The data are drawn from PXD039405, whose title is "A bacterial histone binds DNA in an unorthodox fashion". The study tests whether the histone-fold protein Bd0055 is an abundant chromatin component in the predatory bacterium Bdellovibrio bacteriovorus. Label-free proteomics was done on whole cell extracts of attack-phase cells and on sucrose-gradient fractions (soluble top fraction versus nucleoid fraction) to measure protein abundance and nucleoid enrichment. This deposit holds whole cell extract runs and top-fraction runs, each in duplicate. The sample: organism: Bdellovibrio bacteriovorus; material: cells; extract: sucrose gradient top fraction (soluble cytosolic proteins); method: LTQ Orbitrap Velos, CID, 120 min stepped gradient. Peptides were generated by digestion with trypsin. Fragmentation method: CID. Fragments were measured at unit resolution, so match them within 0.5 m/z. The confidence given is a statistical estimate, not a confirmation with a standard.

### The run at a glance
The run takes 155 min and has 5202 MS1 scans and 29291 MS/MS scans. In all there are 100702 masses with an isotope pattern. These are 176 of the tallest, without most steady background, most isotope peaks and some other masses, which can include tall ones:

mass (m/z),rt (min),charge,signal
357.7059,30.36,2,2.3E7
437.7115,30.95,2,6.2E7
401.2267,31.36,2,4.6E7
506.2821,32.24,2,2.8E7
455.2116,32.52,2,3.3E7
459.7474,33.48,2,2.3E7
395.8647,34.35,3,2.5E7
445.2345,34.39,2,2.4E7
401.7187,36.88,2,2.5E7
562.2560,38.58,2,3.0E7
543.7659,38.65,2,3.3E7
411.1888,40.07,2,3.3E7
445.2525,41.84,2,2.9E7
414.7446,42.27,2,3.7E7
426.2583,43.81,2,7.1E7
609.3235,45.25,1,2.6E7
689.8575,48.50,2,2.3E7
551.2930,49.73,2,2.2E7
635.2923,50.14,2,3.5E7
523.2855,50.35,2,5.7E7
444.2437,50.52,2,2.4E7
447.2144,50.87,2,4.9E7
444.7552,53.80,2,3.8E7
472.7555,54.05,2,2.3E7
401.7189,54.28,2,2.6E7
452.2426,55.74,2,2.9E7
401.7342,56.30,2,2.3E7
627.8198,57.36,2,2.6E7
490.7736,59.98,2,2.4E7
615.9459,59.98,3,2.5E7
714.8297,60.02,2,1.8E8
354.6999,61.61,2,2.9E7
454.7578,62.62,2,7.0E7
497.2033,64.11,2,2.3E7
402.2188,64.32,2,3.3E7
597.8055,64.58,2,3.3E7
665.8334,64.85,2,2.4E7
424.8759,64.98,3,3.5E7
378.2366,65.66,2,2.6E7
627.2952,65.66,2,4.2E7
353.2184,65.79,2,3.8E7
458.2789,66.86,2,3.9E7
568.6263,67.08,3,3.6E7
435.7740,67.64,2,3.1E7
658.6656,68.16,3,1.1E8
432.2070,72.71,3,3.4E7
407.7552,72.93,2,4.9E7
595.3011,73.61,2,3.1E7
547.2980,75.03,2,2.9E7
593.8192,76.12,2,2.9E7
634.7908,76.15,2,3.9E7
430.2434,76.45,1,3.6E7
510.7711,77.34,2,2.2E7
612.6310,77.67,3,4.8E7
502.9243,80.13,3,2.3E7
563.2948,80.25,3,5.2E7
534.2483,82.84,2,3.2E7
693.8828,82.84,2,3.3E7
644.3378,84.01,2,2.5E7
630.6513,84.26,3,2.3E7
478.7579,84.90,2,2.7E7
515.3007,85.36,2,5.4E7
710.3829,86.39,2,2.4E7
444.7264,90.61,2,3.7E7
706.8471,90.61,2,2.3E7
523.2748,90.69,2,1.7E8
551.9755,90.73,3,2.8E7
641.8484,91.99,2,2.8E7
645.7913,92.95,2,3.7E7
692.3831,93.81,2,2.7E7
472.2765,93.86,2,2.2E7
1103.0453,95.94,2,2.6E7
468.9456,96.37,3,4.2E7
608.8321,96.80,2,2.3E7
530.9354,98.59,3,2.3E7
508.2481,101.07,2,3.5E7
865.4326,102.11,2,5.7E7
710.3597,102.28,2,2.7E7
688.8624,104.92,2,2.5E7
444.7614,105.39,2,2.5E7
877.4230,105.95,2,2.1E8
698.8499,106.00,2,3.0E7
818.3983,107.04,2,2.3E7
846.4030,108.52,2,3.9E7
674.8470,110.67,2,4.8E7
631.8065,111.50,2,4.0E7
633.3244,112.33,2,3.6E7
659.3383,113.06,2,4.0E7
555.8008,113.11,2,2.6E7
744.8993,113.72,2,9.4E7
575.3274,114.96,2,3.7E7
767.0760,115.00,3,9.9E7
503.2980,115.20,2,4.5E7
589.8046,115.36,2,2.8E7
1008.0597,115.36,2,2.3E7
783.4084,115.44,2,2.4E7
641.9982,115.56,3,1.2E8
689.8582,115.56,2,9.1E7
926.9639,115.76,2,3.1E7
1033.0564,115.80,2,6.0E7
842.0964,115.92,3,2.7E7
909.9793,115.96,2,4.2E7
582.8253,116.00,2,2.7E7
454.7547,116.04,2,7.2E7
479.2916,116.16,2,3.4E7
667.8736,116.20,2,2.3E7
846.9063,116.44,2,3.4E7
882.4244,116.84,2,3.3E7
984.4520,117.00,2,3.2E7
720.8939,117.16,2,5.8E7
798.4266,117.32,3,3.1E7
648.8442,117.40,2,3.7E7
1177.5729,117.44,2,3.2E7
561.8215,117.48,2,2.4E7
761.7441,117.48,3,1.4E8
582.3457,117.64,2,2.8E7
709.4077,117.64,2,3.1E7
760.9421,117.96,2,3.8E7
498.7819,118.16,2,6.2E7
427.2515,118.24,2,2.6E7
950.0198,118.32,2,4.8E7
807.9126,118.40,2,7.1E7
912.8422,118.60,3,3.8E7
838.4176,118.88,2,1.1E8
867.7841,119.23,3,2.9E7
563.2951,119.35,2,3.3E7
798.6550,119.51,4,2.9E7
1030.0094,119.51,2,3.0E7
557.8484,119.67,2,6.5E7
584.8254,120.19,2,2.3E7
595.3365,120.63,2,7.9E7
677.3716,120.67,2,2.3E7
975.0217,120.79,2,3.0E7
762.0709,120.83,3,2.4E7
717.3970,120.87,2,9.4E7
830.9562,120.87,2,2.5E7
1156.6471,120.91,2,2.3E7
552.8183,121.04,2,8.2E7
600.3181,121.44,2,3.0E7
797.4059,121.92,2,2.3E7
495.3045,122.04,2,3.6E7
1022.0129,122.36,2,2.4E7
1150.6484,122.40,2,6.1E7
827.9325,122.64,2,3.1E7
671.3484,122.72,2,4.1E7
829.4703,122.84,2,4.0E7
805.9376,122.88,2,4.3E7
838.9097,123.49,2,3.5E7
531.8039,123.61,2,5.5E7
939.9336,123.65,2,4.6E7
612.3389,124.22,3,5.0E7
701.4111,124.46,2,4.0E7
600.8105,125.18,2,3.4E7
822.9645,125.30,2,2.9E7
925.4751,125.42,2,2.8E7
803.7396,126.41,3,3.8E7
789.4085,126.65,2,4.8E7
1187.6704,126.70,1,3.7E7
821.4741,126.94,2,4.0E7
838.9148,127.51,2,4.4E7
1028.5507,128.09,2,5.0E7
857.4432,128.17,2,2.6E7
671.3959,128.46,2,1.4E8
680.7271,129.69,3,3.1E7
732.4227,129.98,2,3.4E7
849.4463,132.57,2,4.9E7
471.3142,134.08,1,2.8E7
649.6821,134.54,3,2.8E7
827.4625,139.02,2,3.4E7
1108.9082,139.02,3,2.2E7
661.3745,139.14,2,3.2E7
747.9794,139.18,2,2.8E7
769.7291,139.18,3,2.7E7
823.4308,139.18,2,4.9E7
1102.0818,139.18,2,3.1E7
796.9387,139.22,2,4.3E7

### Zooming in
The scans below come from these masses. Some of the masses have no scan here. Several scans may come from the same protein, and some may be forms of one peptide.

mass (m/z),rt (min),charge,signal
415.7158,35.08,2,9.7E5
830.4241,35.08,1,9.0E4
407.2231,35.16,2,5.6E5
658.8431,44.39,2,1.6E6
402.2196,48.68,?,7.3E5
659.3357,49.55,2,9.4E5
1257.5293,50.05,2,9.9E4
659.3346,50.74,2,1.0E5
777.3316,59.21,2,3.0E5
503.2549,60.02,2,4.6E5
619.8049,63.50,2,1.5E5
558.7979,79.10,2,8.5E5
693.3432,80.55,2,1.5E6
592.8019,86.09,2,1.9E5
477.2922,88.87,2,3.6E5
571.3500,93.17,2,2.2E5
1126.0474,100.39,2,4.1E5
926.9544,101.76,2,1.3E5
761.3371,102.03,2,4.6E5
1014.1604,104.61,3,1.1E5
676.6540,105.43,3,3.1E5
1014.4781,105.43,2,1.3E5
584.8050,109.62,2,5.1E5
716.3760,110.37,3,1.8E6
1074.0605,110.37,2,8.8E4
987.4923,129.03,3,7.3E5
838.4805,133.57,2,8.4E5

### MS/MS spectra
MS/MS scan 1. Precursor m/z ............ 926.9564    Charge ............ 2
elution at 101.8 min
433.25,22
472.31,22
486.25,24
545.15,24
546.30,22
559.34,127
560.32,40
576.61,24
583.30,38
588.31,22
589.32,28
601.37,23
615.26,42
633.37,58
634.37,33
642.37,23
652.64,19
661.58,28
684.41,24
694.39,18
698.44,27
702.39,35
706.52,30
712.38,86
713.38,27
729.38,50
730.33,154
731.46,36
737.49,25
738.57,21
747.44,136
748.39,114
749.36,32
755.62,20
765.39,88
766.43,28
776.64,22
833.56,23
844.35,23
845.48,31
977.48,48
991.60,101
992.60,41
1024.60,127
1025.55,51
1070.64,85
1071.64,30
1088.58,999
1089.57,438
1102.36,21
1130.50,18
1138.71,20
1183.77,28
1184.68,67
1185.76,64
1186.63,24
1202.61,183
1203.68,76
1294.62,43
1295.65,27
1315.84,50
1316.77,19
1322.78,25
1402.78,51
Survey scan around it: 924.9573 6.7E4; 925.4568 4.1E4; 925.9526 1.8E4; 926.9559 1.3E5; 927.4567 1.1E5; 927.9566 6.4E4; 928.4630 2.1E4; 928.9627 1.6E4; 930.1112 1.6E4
Best candidate: YGTESLNPN(+0.98)GLM(+15.99)PTTLK
Estimated probability: 98%
From: Delta-aminolevulinic acid dehydratase (hemB, Q6MHU2)
What each peak is: 1088.58 (y10) | 1089.57 (y10 iso1) | 1202.61 (y11) | 747.44 (b7-H2O) | 559.34 (y5) | 991.60 (y9) | 765.39 (b7) | 1070.64 (y10-H2O) | 1203.68 (y11 iso1) | 1184.68 (y11-H2O) | 633.37 (b6-H2O) | 1402.78 (y13) | 1315.84 (y12) | 977.48 (b9) | 1294.62 (b12) | 992.60 (y9 iso1) | 560.32 (y5 iso1) | 706.52 (y6) | 1295.65 (b12 iso1) | 737.49 (a7) | 844.35 (b8-H2O) | 433.25 (b4-H2O) | 1316.77 (y12 iso1) | 1130.50 (b11-NH3)

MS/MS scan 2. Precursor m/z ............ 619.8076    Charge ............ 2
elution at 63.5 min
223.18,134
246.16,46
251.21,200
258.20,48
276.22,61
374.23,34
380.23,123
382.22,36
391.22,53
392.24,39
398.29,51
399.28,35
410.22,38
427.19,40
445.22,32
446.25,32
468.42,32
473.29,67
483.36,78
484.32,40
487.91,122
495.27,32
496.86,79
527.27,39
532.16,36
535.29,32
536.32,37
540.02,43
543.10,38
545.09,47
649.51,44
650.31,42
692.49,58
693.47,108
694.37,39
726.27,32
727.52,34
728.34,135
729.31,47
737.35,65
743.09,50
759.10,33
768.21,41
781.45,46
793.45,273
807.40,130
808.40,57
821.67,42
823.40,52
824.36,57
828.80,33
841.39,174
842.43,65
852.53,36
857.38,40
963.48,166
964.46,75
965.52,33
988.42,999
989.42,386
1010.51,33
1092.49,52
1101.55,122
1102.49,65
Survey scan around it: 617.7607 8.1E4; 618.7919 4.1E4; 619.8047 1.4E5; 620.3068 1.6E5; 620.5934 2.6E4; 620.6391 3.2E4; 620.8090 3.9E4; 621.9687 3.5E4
Best candidate: HIFISSYDEK
Estimated probability: 99%
From: ABC transporter ATP-binding protein (Bd1769, Q6MM73)
What each peak is: 988.42 (y8) | 989.42 (y8 iso1) | 251.21 (b2) | 841.39 (y7) | 963.48 (b8) | 728.34 (y6) | 223.18 (a2) | 380.23 (b3-H2O) | 1101.55 (y9) | 483.36 (a4) | 964.46 (b8 iso1) | 1102.49 (y9 iso1) | 842.43 (y7 iso1) | 276.22 (y2) | 824.36 (y7-NH3) | 391.22 (y3) | 823.40 (y7-H2O) | 1092.49 (b9) | 398.29 (b3) | 258.20 (y2-H2O) | 729.31 (y6 iso1) | 536.32 (y4-H2O) | 374.23 (y3-NH3)

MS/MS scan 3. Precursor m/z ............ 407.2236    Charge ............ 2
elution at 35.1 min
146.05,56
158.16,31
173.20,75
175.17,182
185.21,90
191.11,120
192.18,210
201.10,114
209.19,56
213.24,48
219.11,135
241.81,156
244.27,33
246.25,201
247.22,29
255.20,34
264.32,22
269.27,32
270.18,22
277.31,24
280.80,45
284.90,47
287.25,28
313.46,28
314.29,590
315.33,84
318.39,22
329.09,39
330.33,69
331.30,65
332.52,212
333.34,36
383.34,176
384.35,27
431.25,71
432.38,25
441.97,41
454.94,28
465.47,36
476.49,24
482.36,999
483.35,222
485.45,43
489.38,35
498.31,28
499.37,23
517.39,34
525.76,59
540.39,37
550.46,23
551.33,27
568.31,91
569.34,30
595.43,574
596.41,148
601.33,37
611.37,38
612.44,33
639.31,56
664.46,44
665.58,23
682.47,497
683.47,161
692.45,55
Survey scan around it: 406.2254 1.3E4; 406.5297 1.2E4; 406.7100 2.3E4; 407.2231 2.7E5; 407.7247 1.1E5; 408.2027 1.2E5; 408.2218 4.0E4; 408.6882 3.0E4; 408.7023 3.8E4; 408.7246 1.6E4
Best candidate: MSLVHAR
Estimated probability: 99%
From: Delta-aminolevulinic acid dehydratase (hemB, Q6MHU2)
What each peak is: 482.36 (y4) | 314.29 (b3-H2O) | 595.43 (y5) | 682.47 (y6) | 483.35 (y4 iso1) | 246.25 (y2) | 175.17 (y1) | 383.34 (y3) | 683.47 (y6 iso1) | 241.81 (y4^2+) | 596.41 (y5 iso1) | 219.11 (b2) | 191.11 (a2) | 201.10 (b2-H2O) | 568.31 (b5) | 431.25 (b4) | 639.31 (b6) | 664.46 (y6-H2O) | 158.16 (y1-NH3) | 569.34 (b5 iso1) | 384.35 (y3 iso1) | 432.38 (b4 iso1) | 665.58 (y6-H2O iso1)

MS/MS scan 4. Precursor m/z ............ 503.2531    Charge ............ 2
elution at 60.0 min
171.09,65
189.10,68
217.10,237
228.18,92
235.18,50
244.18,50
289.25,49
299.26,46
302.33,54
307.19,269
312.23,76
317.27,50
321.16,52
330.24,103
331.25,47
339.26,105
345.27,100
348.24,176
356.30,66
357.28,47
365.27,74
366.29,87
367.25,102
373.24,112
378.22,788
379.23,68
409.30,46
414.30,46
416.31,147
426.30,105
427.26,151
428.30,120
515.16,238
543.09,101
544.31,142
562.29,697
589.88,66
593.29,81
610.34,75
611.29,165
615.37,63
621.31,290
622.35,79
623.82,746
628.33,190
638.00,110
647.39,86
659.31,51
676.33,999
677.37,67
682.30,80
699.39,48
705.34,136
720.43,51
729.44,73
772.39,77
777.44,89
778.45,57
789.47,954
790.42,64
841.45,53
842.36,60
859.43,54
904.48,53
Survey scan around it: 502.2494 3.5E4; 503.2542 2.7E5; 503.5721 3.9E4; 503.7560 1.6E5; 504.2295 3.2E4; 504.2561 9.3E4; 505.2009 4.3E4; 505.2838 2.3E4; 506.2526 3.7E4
Best candidate: TDLNAIAC(+57.02)K
Estimated probability: 99%
From: Uncharacterized protein (Bd0149, Q6MRD8)
What each peak is: 676.33 (y6) | 789.47 (y7) | 378.22 (y3) | 562.29 (y5) | 307.19 (y2) | 515.16 (b5) | 217.10 (b2) | 628.33 (b6) | 611.29 (b6-NH3) | 427.26 (b4-NH3) | 544.31 (y5-H2O) | 426.30 (b4-H2O) | 330.24 (b3) | 682.30 (b7-NH3) | 772.39 (y7-NH3) | 312.23 (b3-H2O) | 610.34 (b6-H2O) | 379.23 (y3 iso1) | 189.10 (a2) | 677.37 (y6 iso1) | 790.42 (y7 iso1) | 842.36 (b8-NH3) | 302.33 (a3) | 859.43 (b8) | 841.45 (b8-H2O) | 904.48 (y8) | 659.31 (y6-NH3) | 289.25 (y2-H2O) | 699.39 (b7)

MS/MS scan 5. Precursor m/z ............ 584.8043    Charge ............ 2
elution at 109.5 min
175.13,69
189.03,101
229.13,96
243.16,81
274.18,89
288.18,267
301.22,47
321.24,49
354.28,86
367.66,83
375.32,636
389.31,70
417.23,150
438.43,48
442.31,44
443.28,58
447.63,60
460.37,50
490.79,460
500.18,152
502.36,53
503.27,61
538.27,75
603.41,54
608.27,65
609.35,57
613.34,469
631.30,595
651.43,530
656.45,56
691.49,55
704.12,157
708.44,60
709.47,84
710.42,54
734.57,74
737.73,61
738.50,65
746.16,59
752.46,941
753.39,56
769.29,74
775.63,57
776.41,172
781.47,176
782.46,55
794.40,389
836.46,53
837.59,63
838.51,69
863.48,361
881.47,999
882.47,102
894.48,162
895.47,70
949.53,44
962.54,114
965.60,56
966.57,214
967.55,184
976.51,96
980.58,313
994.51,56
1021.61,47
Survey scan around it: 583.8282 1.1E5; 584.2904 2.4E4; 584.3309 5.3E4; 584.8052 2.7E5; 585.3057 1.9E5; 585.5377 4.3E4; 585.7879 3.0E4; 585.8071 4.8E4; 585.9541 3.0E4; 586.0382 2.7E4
Best candidate: GMVETLYSIR
Estimated probability: 99%
From: Delta-aminolevulinic acid dehydratase (hemB, Q6MHU2)
What each peak is: 881.47 (y7) | 752.46 (y6) | 375.32 (y3) | 631.30 (b6) | 651.43 (y5) | 613.34 (b6-H2O) | 490.79 (y8^2+) | 794.40 (b7) | 863.48 (b8-H2O) | 980.58 (y8) | 288.18 (b3 or y2) | 966.57 (a9) | 776.41 (b7-H2O) | 500.18 (b5-H2O) | 417.23 (b4) | 962.54 (y8-H2O) | 882.47 (y7 iso1) | 189.03 (b2) | 976.51 (b9-H2O) | 538.27 (y4) | 389.31 (a4) | 175.13 (y1) | 994.51 (b9) | 753.39 (y6 iso1) | 603.41 (a6)

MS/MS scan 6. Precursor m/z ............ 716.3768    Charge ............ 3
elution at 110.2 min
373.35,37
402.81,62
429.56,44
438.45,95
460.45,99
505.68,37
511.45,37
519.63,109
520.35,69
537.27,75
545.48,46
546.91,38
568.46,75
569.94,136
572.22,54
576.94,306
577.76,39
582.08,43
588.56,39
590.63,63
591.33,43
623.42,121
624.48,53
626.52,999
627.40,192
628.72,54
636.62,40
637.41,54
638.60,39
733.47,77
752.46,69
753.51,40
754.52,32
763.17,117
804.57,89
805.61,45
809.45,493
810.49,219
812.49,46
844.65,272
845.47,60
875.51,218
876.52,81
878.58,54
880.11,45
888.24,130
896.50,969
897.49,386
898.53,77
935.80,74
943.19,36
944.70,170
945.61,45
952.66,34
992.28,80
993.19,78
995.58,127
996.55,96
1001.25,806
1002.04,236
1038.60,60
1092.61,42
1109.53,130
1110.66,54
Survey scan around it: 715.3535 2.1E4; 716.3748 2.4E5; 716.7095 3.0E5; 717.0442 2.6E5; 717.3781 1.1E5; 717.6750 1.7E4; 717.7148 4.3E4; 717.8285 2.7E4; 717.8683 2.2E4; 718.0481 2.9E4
Best candidate: AHTNLPVAAYNVSGEYSLIK
Estimated probability: 99%
From: Delta-aminolevulinic acid dehydratase (hemB, Q6MHU2)
What each peak is: 626.52 (b12^2+) | 896.50 (y8) | 1001.25 (b19^2+) | 809.45 (y7) | 897.49 (y8 iso1) | 576.94 (b11^2+) | 844.65 (b16^2+) | 810.49 (y7 iso1) | 875.51 (b9) | 944.70 (b18^2+) | 1109.53 (y10) | 888.24 (b17^2+) | 995.58 (y9) | 623.42 (y5) | 763.17 (b15^2+) | 519.63 (b10^2+) | 460.45 (y4) | 996.55 (y9 iso1) | 438.45 (b9^2+) | 804.57 (b8) | 876.52 (b9 iso1) | 992.28 (b19-H2O^2+) | 733.47 (b7) | 537.27 (b5) | 752.46 (y6) | 878.58 (y8-H2O) | 1110.66 (y10 iso1) | 624.48 (y5 iso1) | 805.61 (b8 iso1) | 1092.61 (y10-NH3) | 753.51 (y6 iso1) | 373.35 (y3)

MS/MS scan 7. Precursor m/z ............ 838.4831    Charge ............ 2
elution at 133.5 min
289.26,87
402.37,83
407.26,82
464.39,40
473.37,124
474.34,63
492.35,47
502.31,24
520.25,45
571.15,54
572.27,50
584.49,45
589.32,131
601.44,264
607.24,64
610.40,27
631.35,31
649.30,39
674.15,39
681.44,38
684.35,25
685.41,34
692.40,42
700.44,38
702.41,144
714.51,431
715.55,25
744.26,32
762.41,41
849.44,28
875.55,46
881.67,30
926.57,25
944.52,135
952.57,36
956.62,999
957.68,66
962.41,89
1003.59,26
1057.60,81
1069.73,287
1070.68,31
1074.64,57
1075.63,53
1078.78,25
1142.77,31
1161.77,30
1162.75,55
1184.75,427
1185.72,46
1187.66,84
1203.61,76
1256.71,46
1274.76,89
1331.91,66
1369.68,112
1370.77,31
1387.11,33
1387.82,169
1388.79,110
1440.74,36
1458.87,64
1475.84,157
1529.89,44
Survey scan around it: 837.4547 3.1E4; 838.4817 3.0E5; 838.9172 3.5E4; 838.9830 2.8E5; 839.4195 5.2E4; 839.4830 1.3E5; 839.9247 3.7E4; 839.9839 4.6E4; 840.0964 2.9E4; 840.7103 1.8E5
Best candidate: no confident match

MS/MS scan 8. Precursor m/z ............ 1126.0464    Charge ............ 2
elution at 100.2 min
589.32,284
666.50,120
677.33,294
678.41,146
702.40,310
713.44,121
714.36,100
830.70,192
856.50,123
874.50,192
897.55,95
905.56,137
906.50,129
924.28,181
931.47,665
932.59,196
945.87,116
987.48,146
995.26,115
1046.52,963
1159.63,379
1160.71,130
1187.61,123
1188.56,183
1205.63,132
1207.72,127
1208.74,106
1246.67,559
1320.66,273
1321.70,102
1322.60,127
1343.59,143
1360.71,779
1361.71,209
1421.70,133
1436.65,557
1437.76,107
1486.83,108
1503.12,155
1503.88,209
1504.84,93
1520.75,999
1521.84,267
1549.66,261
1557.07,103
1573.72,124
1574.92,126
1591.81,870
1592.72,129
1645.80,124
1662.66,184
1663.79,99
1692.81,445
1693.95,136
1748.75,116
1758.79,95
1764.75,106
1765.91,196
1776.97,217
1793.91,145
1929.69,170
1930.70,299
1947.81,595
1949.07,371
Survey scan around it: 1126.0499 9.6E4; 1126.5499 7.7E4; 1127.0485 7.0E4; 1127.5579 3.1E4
Best candidate: TLENTTAC(+57.02)NSLDTQLNAVSAK
Estimated probability: 99%
From: Uncharacterized protein (Bd0149, Q6MRD8)
What each peak is: 1520.75 (y14) | 1046.52 (y10) | 1591.81 (y15) | 1360.71 (y13) | 931.47 (y9) | 1246.67 (y12) | 1692.81 (y16) | 1159.63 (y11) | 702.40 (y7) | 589.32 (y6) | 1320.66 (b12) | 1521.84 (y14 iso1) | 1549.66 (b14) | 1361.71 (y13 iso1) | 932.59 (y9 iso1) | 874.50 (b8-NH3) | 1662.66 (b15) | 1188.56 (b11-NH3) | 987.48 (b9-H2O) | 1793.91 (y17) | 1693.95 (y16 iso1) | 1421.70 (b13) | 1205.63 (b11) | 1160.71 (y11 iso1) | 1592.72 (y15 iso1) | 1645.80 (b15-NH3) | 1187.61 (b11-H2O) | 713.44 (b7-H2O) | 1321.70 (b12 iso1) | 1663.79 (b15 iso1) | 1758.79 (b16-H2O) | 897.55 (y17^2+)

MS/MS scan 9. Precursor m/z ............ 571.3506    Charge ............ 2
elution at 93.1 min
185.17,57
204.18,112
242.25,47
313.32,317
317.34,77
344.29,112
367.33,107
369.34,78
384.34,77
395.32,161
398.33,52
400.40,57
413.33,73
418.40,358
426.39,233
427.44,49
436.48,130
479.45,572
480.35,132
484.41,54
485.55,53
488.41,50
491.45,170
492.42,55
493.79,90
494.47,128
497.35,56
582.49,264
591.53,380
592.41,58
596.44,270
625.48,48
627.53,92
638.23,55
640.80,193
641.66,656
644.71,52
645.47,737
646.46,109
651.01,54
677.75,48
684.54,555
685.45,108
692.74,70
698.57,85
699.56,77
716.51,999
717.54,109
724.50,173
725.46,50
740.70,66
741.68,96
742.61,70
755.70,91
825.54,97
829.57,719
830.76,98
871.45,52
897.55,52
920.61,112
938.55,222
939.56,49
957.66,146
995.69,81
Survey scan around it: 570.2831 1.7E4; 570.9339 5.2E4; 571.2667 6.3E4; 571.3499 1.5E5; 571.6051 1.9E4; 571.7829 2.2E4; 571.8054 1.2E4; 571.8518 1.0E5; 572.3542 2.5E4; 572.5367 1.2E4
Best candidate: ALQIAVQTLGK
Estimated probability: 99%
From: Dihydroorotate dehydrogenase (quinone) (pyrD, Q6MPX3)
What each peak is: 716.51 (y7) | 645.47 (y6) | 829.57 (y8) | 479.45 (y9^2+) | 418.40 (y4) | 313.32 (b3) | 596.44 (b6) | 426.39 (b4) | 938.55 (b9) | 724.50 (b7) | 957.66 (y9) | 920.61 (b9-H2O) | 204.18 (y2) | 646.46 (y6 iso1) | 717.54 (y7 iso1) | 830.76 (y8 iso1) | 825.54 (b8) | 627.53 (y6-H2O) | 698.57 (y7-H2O) | 995.69 (b10) | 317.34 (y3) | 185.17 (b2) | 400.40 (y4-H2O) | 497.35 (b5) | 398.33 (a4) | 725.46 (b7 iso1) | 427.44 (b4 iso1)

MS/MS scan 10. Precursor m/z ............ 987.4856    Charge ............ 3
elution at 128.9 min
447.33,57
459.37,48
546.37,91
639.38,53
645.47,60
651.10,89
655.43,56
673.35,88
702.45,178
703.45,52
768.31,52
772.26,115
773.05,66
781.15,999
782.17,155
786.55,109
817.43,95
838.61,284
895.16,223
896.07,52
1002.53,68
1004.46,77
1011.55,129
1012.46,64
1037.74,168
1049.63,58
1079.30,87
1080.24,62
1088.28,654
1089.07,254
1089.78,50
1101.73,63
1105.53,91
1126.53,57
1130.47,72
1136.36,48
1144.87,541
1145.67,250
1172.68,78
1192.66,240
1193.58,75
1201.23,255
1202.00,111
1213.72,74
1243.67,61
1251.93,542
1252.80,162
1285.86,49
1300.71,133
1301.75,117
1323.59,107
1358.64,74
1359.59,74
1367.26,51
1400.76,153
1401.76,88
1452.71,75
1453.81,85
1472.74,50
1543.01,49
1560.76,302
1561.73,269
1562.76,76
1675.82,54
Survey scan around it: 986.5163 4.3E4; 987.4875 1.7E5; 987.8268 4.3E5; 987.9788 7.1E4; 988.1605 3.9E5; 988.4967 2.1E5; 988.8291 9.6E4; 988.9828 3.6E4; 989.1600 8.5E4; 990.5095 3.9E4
Best candidate: FPDVTLITDVALDPYSSDGHDGVVENGK
Estimated probability: 90%
From: Delta-aminolevulinic acid dehydratase (hemB, Q6MHU2)
What each peak is: 781.15 (y15^2+) | 1088.28 (y21^2+) | 1251.93 (y24^2+) | 1144.87 (y22^2+) | 1560.76 (y15) | 838.61 (y16^2+) | 1561.73 (y15 iso1) | 1201.23 (y23^2+) | 895.16 (y17^2+) | 702.45 (y7) | 1037.74 (y20^2+) | 1400.76 (b13) | 1300.71 (y13) | 1011.55 (y10) | 1301.75 (y13 iso1) | 786.55 (b7) | 817.43 (y8) | 546.37 (y5) | 651.10 (y13^2+) | 1401.76 (b13 iso1) | 673.35 (b6) | 1172.68 (b11) | 1358.64 (y26^2+) | 1213.72 (y12) | 1002.53 (b9) | 1012.46 (y10 iso1) | 1101.73 (b10) | 645.47 (y6) | 1126.53 (y11) | 447.33 (y4) | 655.43 (b6-H2O) | 1675.82 (y16) | 703.45 (y7 iso1) | 1285.86 (b12) | 459.37 (b4)

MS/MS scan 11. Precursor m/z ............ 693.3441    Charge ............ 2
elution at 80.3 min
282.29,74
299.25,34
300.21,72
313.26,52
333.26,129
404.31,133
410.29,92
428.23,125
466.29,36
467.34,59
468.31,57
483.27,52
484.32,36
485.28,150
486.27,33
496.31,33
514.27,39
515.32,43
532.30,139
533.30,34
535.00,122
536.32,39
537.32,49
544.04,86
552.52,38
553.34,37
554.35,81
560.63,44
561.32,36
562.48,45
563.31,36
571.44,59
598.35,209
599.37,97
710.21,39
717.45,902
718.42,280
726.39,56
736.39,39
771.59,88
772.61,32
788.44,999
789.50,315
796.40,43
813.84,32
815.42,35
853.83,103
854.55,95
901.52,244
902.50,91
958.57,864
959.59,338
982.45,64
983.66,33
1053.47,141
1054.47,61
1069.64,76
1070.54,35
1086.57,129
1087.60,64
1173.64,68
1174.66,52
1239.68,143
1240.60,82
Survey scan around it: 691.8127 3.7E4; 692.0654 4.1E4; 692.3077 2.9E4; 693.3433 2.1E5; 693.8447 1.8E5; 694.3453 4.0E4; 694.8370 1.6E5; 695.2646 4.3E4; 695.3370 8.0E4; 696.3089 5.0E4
Best candidate: DPSQGLAGQQAWK
Estimated probability: 99%
From: Uncharacterized protein (Bd0149, Q6MRD8)
What each peak is: 788.44 (y7) | 717.45 (y6) | 958.57 (y9) | 959.59 (y9 iso1) | 789.50 (y7 iso1) | 718.42 (y6 iso1) | 901.52 (y8) | 598.35 (b6) | 485.28 (b5) | 1239.68 (b12) | 1053.47 (b11) | 532.30 (y4) | 404.31 (y3) | 1086.57 (y10) | 333.26 (y2) | 428.23 (b4) | 599.37 (b6 iso1) | 854.55 (b9) | 410.29 (b4-H2O) | 902.50 (y8 iso1) | 544.04 (y10^2+) | 1240.60 (b12 iso1) | 1069.64 (y10-NH3) | 282.29 (b3-H2O) | 300.21 (b3) | 1173.64 (y11) | 982.45 (b10) | 1087.60 (y10 iso1) | 1054.47 (b11 iso1) | 467.34 (b5-H2O) | 726.39 (b8) | 1174.66 (y11 iso1) | 515.32 (y4-NH3) | 514.27 (y4-H2O) | 1070.54 (y10-NH3 iso1) | 533.30 (y4 iso1) | 486.27 (b5 iso1)

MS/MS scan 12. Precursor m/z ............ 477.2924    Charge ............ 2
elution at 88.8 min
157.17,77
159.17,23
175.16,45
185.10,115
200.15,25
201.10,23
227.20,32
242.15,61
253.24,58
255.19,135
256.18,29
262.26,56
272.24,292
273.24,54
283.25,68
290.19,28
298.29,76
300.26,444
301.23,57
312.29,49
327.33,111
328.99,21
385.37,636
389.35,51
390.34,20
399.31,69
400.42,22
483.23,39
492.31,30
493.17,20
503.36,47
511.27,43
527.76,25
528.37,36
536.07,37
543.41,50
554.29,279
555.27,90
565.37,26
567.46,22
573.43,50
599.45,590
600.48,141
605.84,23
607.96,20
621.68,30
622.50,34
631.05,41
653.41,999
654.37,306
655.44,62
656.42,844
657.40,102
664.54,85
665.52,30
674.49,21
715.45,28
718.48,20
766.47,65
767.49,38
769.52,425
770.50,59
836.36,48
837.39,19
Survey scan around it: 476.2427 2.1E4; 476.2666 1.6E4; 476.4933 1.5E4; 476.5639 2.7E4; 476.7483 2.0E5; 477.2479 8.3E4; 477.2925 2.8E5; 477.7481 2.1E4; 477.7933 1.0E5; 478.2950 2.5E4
Best candidate: ALIGPIVDR
Estimated probability: 98%
From: Dihydroorotate dehydrogenase (quinone) (pyrD, Q6MPX3)
What each peak is: 656.42 (y6) | 385.37 (y7^2+) | 599.45 (y5) | 300.26 (y5^2+) | 769.52 (y7) | 272.24 (y2-H2O) | 600.48 (y5 iso1) | 185.10 (b2) | 327.33 (a4) | 657.40 (y6 iso1) | 664.54 (b7) | 298.29 (b3) | 770.50 (y7 iso1) | 389.35 (y3) | 175.16 (y1) | 665.52 (b7 iso1) | 290.19 (y2) | 565.37 (b6)

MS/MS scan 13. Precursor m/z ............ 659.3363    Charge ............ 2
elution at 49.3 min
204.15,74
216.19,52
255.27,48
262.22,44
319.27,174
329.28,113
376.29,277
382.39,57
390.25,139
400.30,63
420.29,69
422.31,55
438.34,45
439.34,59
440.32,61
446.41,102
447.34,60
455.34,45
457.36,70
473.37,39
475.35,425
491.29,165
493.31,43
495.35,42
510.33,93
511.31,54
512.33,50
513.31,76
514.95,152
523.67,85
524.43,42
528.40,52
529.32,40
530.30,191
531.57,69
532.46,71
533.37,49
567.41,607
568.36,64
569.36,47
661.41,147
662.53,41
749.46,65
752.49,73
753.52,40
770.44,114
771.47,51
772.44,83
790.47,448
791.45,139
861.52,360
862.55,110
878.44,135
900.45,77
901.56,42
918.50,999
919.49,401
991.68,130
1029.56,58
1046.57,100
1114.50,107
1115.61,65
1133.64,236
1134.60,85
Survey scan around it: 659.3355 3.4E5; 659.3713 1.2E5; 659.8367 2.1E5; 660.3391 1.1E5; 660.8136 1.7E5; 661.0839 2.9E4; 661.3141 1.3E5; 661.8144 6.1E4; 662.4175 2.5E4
Best candidate: LASQGAELGTAN(+0.98)GK
Estimated probability: 98%
From: Uncharacterized protein (Bd0149, Q6MRD8)
What each peak is: 918.50 (y10) | 567.41 (y12^2+) | 790.47 (y8) | 919.49 (y10 iso1) | 861.52 (y9) | 1133.64 (y12) | 530.30 (y6-H2O) | 319.27 (y3) | 491.29 (y5) | 514.95 (y11-H2O^2+) | 661.41 (y7) | 390.25 (y4) | 791.45 (y8 iso1) | 770.44 (b8) | 862.55 (y9 iso1) | 1114.50 (b12) | 1046.57 (y11) | 510.33 (b6-H2O) | 1134.60 (y12 iso1) | 523.67 (y11^2+) | 772.44 (y8-H2O) | 204.15 (y2) | 752.49 (b8-H2O) | 457.36 (b5) | 400.30 (b4) | 440.32 (b5-NH3) | 439.34 (b5-H2O) | 1029.56 (y11-NH3) | 382.39 (b4-H2O) | 528.40 (b6) | 771.47 (b8 iso1) | 662.53 (y7 iso1) | 473.37 (y5-H2O)

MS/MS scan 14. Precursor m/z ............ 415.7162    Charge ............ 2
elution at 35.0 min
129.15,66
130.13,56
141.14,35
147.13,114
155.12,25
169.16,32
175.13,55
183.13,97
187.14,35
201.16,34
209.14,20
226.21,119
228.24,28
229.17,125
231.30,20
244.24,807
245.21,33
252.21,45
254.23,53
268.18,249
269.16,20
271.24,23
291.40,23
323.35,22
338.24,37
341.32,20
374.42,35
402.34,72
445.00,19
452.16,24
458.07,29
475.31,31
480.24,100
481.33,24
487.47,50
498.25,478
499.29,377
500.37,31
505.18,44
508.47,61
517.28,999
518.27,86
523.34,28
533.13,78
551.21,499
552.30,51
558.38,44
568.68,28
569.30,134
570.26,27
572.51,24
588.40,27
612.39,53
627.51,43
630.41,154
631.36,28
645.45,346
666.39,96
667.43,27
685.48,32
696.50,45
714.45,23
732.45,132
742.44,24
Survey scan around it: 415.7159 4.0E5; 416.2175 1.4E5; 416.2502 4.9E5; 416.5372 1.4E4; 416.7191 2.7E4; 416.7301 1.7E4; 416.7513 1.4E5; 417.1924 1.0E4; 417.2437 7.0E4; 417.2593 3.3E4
Best candidate: EALDSAPK
Estimated probability: 98%
From: Delta-aminolevulinic acid dehydratase (hemB, Q6MHU2)
What each peak is: 517.28 (y5) | 244.24 (y2) | 498.25 (b5-H2O) | 630.41 (y6) | 569.30 (b6-H2O) | 226.21 (y2-H2O) | 147.13 (y1) | 183.13 (b2-H2O) | 666.39 (b7-H2O) | 518.27 (y5 iso1) | 402.34 (y4) | 129.15 (y1-H2O) | 612.39 (y6-H2O) | 201.16 (b2) | 631.36 (y6 iso1) | 570.26 (b6-H2O iso1) | 667.43 (b7-H2O iso1)

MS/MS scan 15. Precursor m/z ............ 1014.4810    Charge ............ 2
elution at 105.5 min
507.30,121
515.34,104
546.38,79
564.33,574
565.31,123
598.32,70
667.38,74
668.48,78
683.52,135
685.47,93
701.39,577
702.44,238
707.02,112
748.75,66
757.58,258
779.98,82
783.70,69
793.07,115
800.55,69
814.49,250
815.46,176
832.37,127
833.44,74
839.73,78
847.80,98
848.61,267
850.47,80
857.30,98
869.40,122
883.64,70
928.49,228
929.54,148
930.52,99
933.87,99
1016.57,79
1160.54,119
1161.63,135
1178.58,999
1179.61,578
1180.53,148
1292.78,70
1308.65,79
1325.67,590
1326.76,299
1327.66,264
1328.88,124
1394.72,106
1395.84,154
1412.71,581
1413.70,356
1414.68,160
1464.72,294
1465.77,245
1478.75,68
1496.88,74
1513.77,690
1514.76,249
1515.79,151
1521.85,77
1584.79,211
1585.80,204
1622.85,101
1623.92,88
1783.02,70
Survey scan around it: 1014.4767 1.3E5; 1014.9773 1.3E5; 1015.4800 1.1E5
Best candidate: DLSQATSFYSNLHGTC(+57.02)VK
Estimated probability: 99%
From: Uncharacterized protein (Bd0149, Q6MRD8)
What each peak is: 1178.58 (y10) | 1513.77 (y13) | 1325.67 (y11) | 1412.71 (y12) | 1179.61 (y10 iso1) | 701.39 (y6) | 564.33 (y5) | 1413.70 (y12 iso1) | 1326.76 (y11 iso1) | 1464.72 (b13) | 1327.66 (b12) | 757.58 (y13^2+) | 814.49 (y7) | 1514.76 (y13 iso1) | 1465.77 (b13 iso1) | 702.44 (y6 iso1) | 928.49 (y8) | 1584.79 (y14) | 1585.80 (y14 iso1) | 929.54 (y8 iso1) | 1161.63 (y10-NH3) | 832.37 (b8-H2O) | 565.31 (y5 iso1) | 507.30 (y4) | 1160.54 (y10-H2O) | 793.07 (y14^2+) | 707.02 (y12^2+) | 1394.72 (y12-H2O) | 515.34 (b5) | 1622.85 (b15) | 857.30 (y15^2+) | 685.47 (b7-H2O) | 1623.92 (b15 iso1) | 850.47 (b8) | 546.38 (y5-H2O) | 1308.65 (y11-NH3) | 1521.85 (b14) | 598.32 (b6-H2O)

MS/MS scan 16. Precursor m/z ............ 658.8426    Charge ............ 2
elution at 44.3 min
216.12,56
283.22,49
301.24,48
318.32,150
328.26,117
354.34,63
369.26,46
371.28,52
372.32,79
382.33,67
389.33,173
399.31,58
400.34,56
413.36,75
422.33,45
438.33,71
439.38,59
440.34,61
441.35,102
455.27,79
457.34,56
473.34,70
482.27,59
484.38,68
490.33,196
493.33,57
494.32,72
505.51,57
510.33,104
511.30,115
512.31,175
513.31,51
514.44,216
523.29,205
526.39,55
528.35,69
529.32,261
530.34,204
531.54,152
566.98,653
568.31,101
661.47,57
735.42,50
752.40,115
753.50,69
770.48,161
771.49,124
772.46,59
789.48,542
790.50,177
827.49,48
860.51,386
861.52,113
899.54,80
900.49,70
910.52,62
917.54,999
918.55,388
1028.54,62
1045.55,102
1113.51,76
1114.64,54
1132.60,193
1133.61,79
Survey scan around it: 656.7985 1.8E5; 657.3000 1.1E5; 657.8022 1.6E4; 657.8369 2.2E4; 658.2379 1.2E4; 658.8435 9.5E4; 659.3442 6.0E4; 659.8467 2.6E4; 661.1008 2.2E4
Relative to scan 13, the neutral mass is about 0.99 Da lighter. Shared peaks include scan 13's b5, b6, b8, y11^2+ and y12^2+.
Best candidate: LASQGAELGTANGK
Estimated probability: 99%
From: Uncharacterized protein (Bd0149, Q6MRD8)
What each peak is: 917.54 (y10) | 566.98 (y12^2+) | 789.48 (y8) | 918.55 (y10 iso1) | 860.51 (y9) | 529.32 (y6-H2O) | 514.44 (y11-H2O^2+) | 523.29 (y11^2+) | 490.33 (y5) | 1132.60 (y12) | 790.50 (y8 iso1) | 389.33 (y4) | 770.48 (b8) | 318.32 (y3) | 752.40 (b8-H2O) | 511.30 (b6-NH3) | 861.52 (y9 iso1) | 510.33 (b6-H2O) | 1045.55 (y11) | 899.54 (y10-H2O) | 1133.61 (y12 iso1) | 1113.51 (b12) | 473.34 (y5-NH3) | 528.35 (b6) | 382.33 (b4-H2O) | 910.52 (b10-H2O) | 1028.54 (y11-NH3) | 440.34 (b5-NH3) | 457.34 (b5) | 371.28 (y4-H2O) | 301.24 (y3-NH3) | 827.49 (b9)

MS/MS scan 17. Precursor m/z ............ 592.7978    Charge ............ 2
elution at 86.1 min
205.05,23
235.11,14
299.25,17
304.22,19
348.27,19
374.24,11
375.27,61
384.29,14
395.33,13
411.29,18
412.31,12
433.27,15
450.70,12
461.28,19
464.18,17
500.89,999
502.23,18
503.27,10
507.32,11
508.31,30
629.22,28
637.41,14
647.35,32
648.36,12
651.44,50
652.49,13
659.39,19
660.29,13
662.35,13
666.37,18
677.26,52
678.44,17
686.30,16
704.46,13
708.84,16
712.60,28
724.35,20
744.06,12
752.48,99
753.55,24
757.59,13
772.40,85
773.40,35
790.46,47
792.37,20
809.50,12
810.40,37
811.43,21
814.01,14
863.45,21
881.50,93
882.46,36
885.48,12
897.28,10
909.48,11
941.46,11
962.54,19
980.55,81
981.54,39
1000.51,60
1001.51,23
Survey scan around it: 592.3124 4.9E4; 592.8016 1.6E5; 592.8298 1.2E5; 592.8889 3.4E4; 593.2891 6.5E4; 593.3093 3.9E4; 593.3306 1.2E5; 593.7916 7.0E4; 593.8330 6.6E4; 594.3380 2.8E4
Compared with scan 5, this peptide measures about 15.99 Da heavier. Recurring here: scan 5's y3, y5, y6, y7 and y8. Moved by the same mass: that scan's b2 to 205.05, b6 to 647.35, b7 to 810.40.
Best candidate: GM(+15.99)VETLYSIR
Estimated probability: 90%
From: Delta-aminolevulinic acid dehydratase (hemB, Q6MHU2)
What each peak is: 752.48 (y6) | 881.50 (y7) | 980.55 (y8) | 375.27 (y3) | 651.44 (y5) | 981.54 (y8 iso1) | 810.40 (b7) | 882.46 (y7 iso1) | 647.35 (b6) | 629.22 (b6-H2O) | 753.55 (y6 iso1) | 205.05 (b2) | 811.43 (b7 iso1) | 863.45 (y7-H2O) | 652.49 (y5 iso1) | 648.36 (b6 iso1)

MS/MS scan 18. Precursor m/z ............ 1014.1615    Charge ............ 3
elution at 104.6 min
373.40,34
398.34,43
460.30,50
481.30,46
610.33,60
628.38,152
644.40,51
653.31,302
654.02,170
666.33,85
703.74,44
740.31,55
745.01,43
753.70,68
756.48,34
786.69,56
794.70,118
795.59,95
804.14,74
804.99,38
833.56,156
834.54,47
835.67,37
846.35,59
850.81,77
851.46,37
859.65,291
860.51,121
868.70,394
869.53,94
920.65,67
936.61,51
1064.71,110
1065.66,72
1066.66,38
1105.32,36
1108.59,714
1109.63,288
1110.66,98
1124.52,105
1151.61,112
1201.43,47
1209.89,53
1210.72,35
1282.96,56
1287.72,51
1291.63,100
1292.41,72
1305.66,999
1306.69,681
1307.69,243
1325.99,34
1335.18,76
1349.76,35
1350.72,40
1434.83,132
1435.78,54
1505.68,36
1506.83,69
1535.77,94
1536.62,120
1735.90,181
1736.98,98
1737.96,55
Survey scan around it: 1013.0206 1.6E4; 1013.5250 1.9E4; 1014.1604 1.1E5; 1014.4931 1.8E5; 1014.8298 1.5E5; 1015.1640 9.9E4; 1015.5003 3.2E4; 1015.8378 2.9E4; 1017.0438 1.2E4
Best candidate: not identified

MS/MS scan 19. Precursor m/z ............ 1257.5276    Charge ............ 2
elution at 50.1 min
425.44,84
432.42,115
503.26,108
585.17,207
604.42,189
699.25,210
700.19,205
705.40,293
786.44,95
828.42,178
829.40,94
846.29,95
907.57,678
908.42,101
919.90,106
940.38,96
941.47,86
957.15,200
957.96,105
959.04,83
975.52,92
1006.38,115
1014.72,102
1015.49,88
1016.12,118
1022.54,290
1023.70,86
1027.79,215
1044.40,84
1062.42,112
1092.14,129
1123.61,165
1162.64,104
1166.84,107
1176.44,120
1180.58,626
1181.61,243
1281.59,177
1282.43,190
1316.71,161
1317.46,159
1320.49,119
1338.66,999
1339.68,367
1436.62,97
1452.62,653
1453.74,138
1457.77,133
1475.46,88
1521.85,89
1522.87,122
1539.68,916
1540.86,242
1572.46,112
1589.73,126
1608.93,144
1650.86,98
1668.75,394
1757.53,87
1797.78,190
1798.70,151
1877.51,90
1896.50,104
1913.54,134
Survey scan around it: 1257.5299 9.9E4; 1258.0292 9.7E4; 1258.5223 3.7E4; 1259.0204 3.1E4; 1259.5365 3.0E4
Best candidate: QGQQC(+57.02)DEESNGTGTDTTTTAAVDK
Estimated probability: 99%
From: Uncharacterized protein (Bd0149, Q6MRD8)
What each peak is: 1338.66 (y14) | 1539.68 (y16) | 907.57 (y9) | 1452.62 (y15) | 1180.58 (y12) | 1668.75 (y17) | 1339.68 (y14 iso1) | 705.40 (y7) | 1022.54 (y10) | 1181.61 (y12 iso1) | 1540.86 (y16 iso1) | 699.25 (b6-H2O) | 585.17 (b5-NH3) | 957.15 (y19^2+) | 1797.78 (y18) | 604.42 (y6) | 828.42 (b7-H2O) | 1281.59 (y13) | 1123.61 (y11) | 1317.46 (b12-NH3) | 1798.70 (y18 iso1) | 1453.74 (y15 iso1) | 1092.14 (y21-H2O^2+) | 1176.44 (b10) | 1062.42 (b9) | 503.26 (y5) | 908.42 (y9 iso1) | 846.29 (b7) | 829.40 (b7-H2O iso1) | 1475.46 (b14-NH3) | 1023.70 (y10 iso1) | 1044.40 (b9-H2O)

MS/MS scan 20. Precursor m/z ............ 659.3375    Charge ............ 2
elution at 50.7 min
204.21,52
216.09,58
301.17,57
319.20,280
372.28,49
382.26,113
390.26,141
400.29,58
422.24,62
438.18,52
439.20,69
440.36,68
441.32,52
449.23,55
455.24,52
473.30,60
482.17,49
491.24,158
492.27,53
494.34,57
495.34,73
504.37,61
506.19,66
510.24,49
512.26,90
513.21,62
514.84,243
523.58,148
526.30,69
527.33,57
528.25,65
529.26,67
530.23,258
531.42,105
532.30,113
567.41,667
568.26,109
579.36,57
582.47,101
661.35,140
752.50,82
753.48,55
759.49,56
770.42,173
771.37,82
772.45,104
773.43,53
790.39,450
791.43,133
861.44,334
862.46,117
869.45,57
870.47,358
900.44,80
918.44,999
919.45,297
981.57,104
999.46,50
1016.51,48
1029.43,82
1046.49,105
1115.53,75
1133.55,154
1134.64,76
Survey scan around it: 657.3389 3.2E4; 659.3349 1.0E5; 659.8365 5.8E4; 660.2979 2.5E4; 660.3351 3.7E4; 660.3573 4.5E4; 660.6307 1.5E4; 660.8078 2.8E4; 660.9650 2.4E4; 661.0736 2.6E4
Same precursor as scan 13. Recurring here: that scan's y5, y7, y8, y9, y10, y11, y12 and y12^2+.
Best candidate: LASQGAELGTAN(+0.98)GK
Estimated probability: 98%
From: Uncharacterized protein (Bd0149, Q6MRD8)
What each peak is: 918.44 (y10) | 567.41 (y12^2+) | 790.39 (y8) | 861.44 (y9) | 919.45 (y10 iso1) | 319.20 (y3) | 530.23 (y6-H2O) | 514.84 (y11-H2O^2+) | 770.42 (b8) | 491.24 (y5) | 1133.55 (y12) | 390.26 (y4) | 661.35 (y7) | 791.43 (y8 iso1) | 862.46 (y9 iso1) | 382.26 (b4-H2O) | 531.42 (y6-H2O iso1) | 1046.49 (y11) | 981.57 (b11-H2O) | 772.45 (y8-H2O) | 1029.43 (y11-NH3) | 771.37 (b8 iso1) | 900.44 (y10-H2O or a10) | 1134.64 (y12 iso1) | 1115.53 (y12-H2O) | 439.20 (b5-H2O) | 528.25 (b6) | 473.30 (y5-H2O) | 400.29 (b4) | 301.17 (y3-H2O) | 492.27 (y5 iso1) | 204.21 (y2) | 999.46 (b11) | 510.24 (b6-H2O)

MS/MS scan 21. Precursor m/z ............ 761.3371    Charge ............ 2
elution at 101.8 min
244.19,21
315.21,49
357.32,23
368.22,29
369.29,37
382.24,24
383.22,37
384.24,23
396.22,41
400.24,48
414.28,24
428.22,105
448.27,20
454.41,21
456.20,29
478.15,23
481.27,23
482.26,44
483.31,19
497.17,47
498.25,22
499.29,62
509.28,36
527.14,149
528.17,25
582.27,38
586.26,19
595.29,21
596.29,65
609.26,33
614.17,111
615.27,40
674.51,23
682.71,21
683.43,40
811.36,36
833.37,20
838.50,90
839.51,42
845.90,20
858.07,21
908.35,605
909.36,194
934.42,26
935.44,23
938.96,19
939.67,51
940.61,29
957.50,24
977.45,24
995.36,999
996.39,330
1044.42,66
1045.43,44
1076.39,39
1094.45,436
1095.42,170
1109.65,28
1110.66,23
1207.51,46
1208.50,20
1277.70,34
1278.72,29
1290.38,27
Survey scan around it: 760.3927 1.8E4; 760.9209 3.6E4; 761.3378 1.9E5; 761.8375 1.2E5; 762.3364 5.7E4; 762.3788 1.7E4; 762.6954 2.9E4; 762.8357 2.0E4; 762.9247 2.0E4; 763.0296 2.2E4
Best candidate: AGADIVSPSDMMDGR
Estimated probability: 99%
From: Delta-aminolevulinic acid dehydratase (hemB, Q6MHU2)
What each peak is: 995.36 (y9) | 908.35 (y8) | 1094.45 (y10) | 996.39 (y9 iso1) | 909.36 (y8 iso1) | 1095.42 (y10 iso1) | 527.14 (b6) | 614.17 (b7) | 428.22 (b5) | 1044.42 (b11) | 596.29 (b7-H2O) | 499.29 (a6) | 315.21 (b4) | 400.24 (a5) | 1207.51 (y11) | 1045.43 (b11 iso1) | 615.27 (b7 iso1) | 1076.39 (y10-H2O) | 509.28 (b6-H2O) | 811.36 (y7) | 609.26 (y5) | 1290.38 (b13) | 528.17 (b6 iso1) | 977.45 (y9-H2O) | 478.15 (y4) | 1208.50 (y11 iso1)

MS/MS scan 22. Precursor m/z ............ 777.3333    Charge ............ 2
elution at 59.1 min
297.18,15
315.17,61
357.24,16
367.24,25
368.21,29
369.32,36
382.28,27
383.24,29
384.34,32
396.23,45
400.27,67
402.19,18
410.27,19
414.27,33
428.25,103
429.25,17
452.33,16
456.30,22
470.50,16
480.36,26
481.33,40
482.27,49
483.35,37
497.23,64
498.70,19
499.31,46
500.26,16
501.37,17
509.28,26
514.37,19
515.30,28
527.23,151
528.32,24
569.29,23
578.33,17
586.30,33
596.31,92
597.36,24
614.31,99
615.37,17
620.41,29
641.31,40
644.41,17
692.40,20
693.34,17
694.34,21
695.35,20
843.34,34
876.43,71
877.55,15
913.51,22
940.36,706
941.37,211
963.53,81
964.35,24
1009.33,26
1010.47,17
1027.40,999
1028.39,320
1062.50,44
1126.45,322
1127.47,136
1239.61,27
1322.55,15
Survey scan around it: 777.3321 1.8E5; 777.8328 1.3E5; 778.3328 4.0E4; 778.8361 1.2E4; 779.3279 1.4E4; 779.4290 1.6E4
Relative to scan 21, the neutral mass is about 31.99 Da heavier. Shared peaks include that scan's b4, b5, b6 and b7. Moved by the same mass: that scan's b13 to 1322.55, y5 to 641.31, y7 to 843.34, y8 to 940.36, y9 to 1027.40.
Best candidate: AGADIVSPSDM(+15.99)M(+15.99)DGR
Estimated probability: 99%
From: Delta-aminolevulinic acid dehydratase (hemB, Q6MHU2)
What each peak is: 1027.40 (y9) | 940.36 (y8) | 1126.45 (y10) | 1028.39 (y9 iso1) | 941.37 (y8 iso1) | 527.23 (b6) | 1127.47 (y10 iso1) | 428.25 (b5) | 614.31 (b7) | 596.31 (b7-H2O) | 400.27 (a5) | 315.17 (b4) | 499.31 (a6) | 641.31 (y5) | 843.34 (y7) | 586.30 (a7) | 620.41 (y11^2+) | 1239.61 (y11) | 1009.33 (y9-H2O) | 509.28 (b6-H2O) | 528.32 (b6 iso1) | 597.36 (b7-H2O iso1) | 913.51 (b10) | 694.34 (b8-NH3) | 615.37 (b7 iso1) | 429.25 (b5 iso1) | 1010.47 (y9-H2O iso1) | 297.18 (b4-H2O) | 1322.55 (b13)

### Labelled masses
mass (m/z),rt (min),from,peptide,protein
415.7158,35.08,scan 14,EALDSAPK,hemB
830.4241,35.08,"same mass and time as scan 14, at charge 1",EALDSAPK,hemB
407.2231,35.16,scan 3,MSLVHAR,hemB
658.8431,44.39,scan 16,LASQGAELGTANGK,Uncharacterized protein (Q6MRD8)
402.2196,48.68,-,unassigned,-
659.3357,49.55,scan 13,LASQGAELGTAN(+0.98)GK,Uncharacterized protein (Q6MRD8)
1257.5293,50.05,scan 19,QGQQC(+57.02)DEESNGTGTDTTTTAAVDK,Uncharacterized protein (Q6MRD8)
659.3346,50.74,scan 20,LASQGAELGTAN(+0.98)GK,Uncharacterized protein (Q6MRD8)
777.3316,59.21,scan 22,AGADIVSPSDM(+15.99)M(+15.99)DGR,hemB
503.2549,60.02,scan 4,TDLNAIAC(+57.02)K,Uncharacterized protein (Q6MRD8)
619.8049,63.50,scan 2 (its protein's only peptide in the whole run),HIFISSYDEK,ABC transporter ATP-binding protein (Q6MM73) (rests on one peptide)
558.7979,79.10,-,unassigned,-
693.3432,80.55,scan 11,DPSQGLAGQQAWK,Uncharacterized protein (Q6MRD8)
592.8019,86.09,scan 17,GM(+15.99)VETLYSIR,hemB
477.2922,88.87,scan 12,ALIGPIVDR,pyrD
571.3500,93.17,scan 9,ALQIAVQTLGK,pyrD
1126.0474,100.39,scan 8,TLENTTAC(+57.02)NSLDTQLNAVSAK,Uncharacterized protein (Q6MRD8)
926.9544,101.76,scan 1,YGTESLNPN(+0.98)GLM(+15.99)PTTLK,hemB
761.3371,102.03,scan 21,AGADIVSPSDMMDGR,hemB
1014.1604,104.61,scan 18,unassigned,-
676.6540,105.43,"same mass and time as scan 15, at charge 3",DLSQATSFYSNLHGTC(+57.02)VK,Uncharacterized protein (Q6MRD8)
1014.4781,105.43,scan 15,DLSQATSFYSNLHGTC(+57.02)VK,Uncharacterized protein (Q6MRD8)
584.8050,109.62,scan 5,GMVETLYSIR,hemB
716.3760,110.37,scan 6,AHTNLPVAAYNVSGEYSLIK,hemB
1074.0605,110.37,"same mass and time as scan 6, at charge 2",AHTNLPVAAYNVSGEYSLIK,hemB
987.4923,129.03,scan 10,FPDVTLITDVALDPYSSDGHDGVVENGK,hemB
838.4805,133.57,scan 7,unassigned,-

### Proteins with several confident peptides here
- Scans 1, 3, 5, 6, 10, 14, 17, 21 and 22: 7 peptides of Delta-aminolevulinic acid dehydratase (hemB, Q6MHU2). These scans cover residues 101-117, 123-150, 163-184, 219-226, 275-294 and 307-316 of its 340 residues.
- Scans 4, 8, 11, 13, 15, 16, 19 and 20: 6 peptides of Uncharacterized protein (Bd0149, Q6MRD8). These scans cover residues 87-104, 189-197, 200-220, 268-291, 330-343 and 445-457 of its 486 residues.
- Scans 9 and 12: 2 peptides of Dihydroorotate dehydrogenase (quinone) (pyrD, Q6MPX3). These scans cover residues 184-192 and 262-272 of its 327 residues.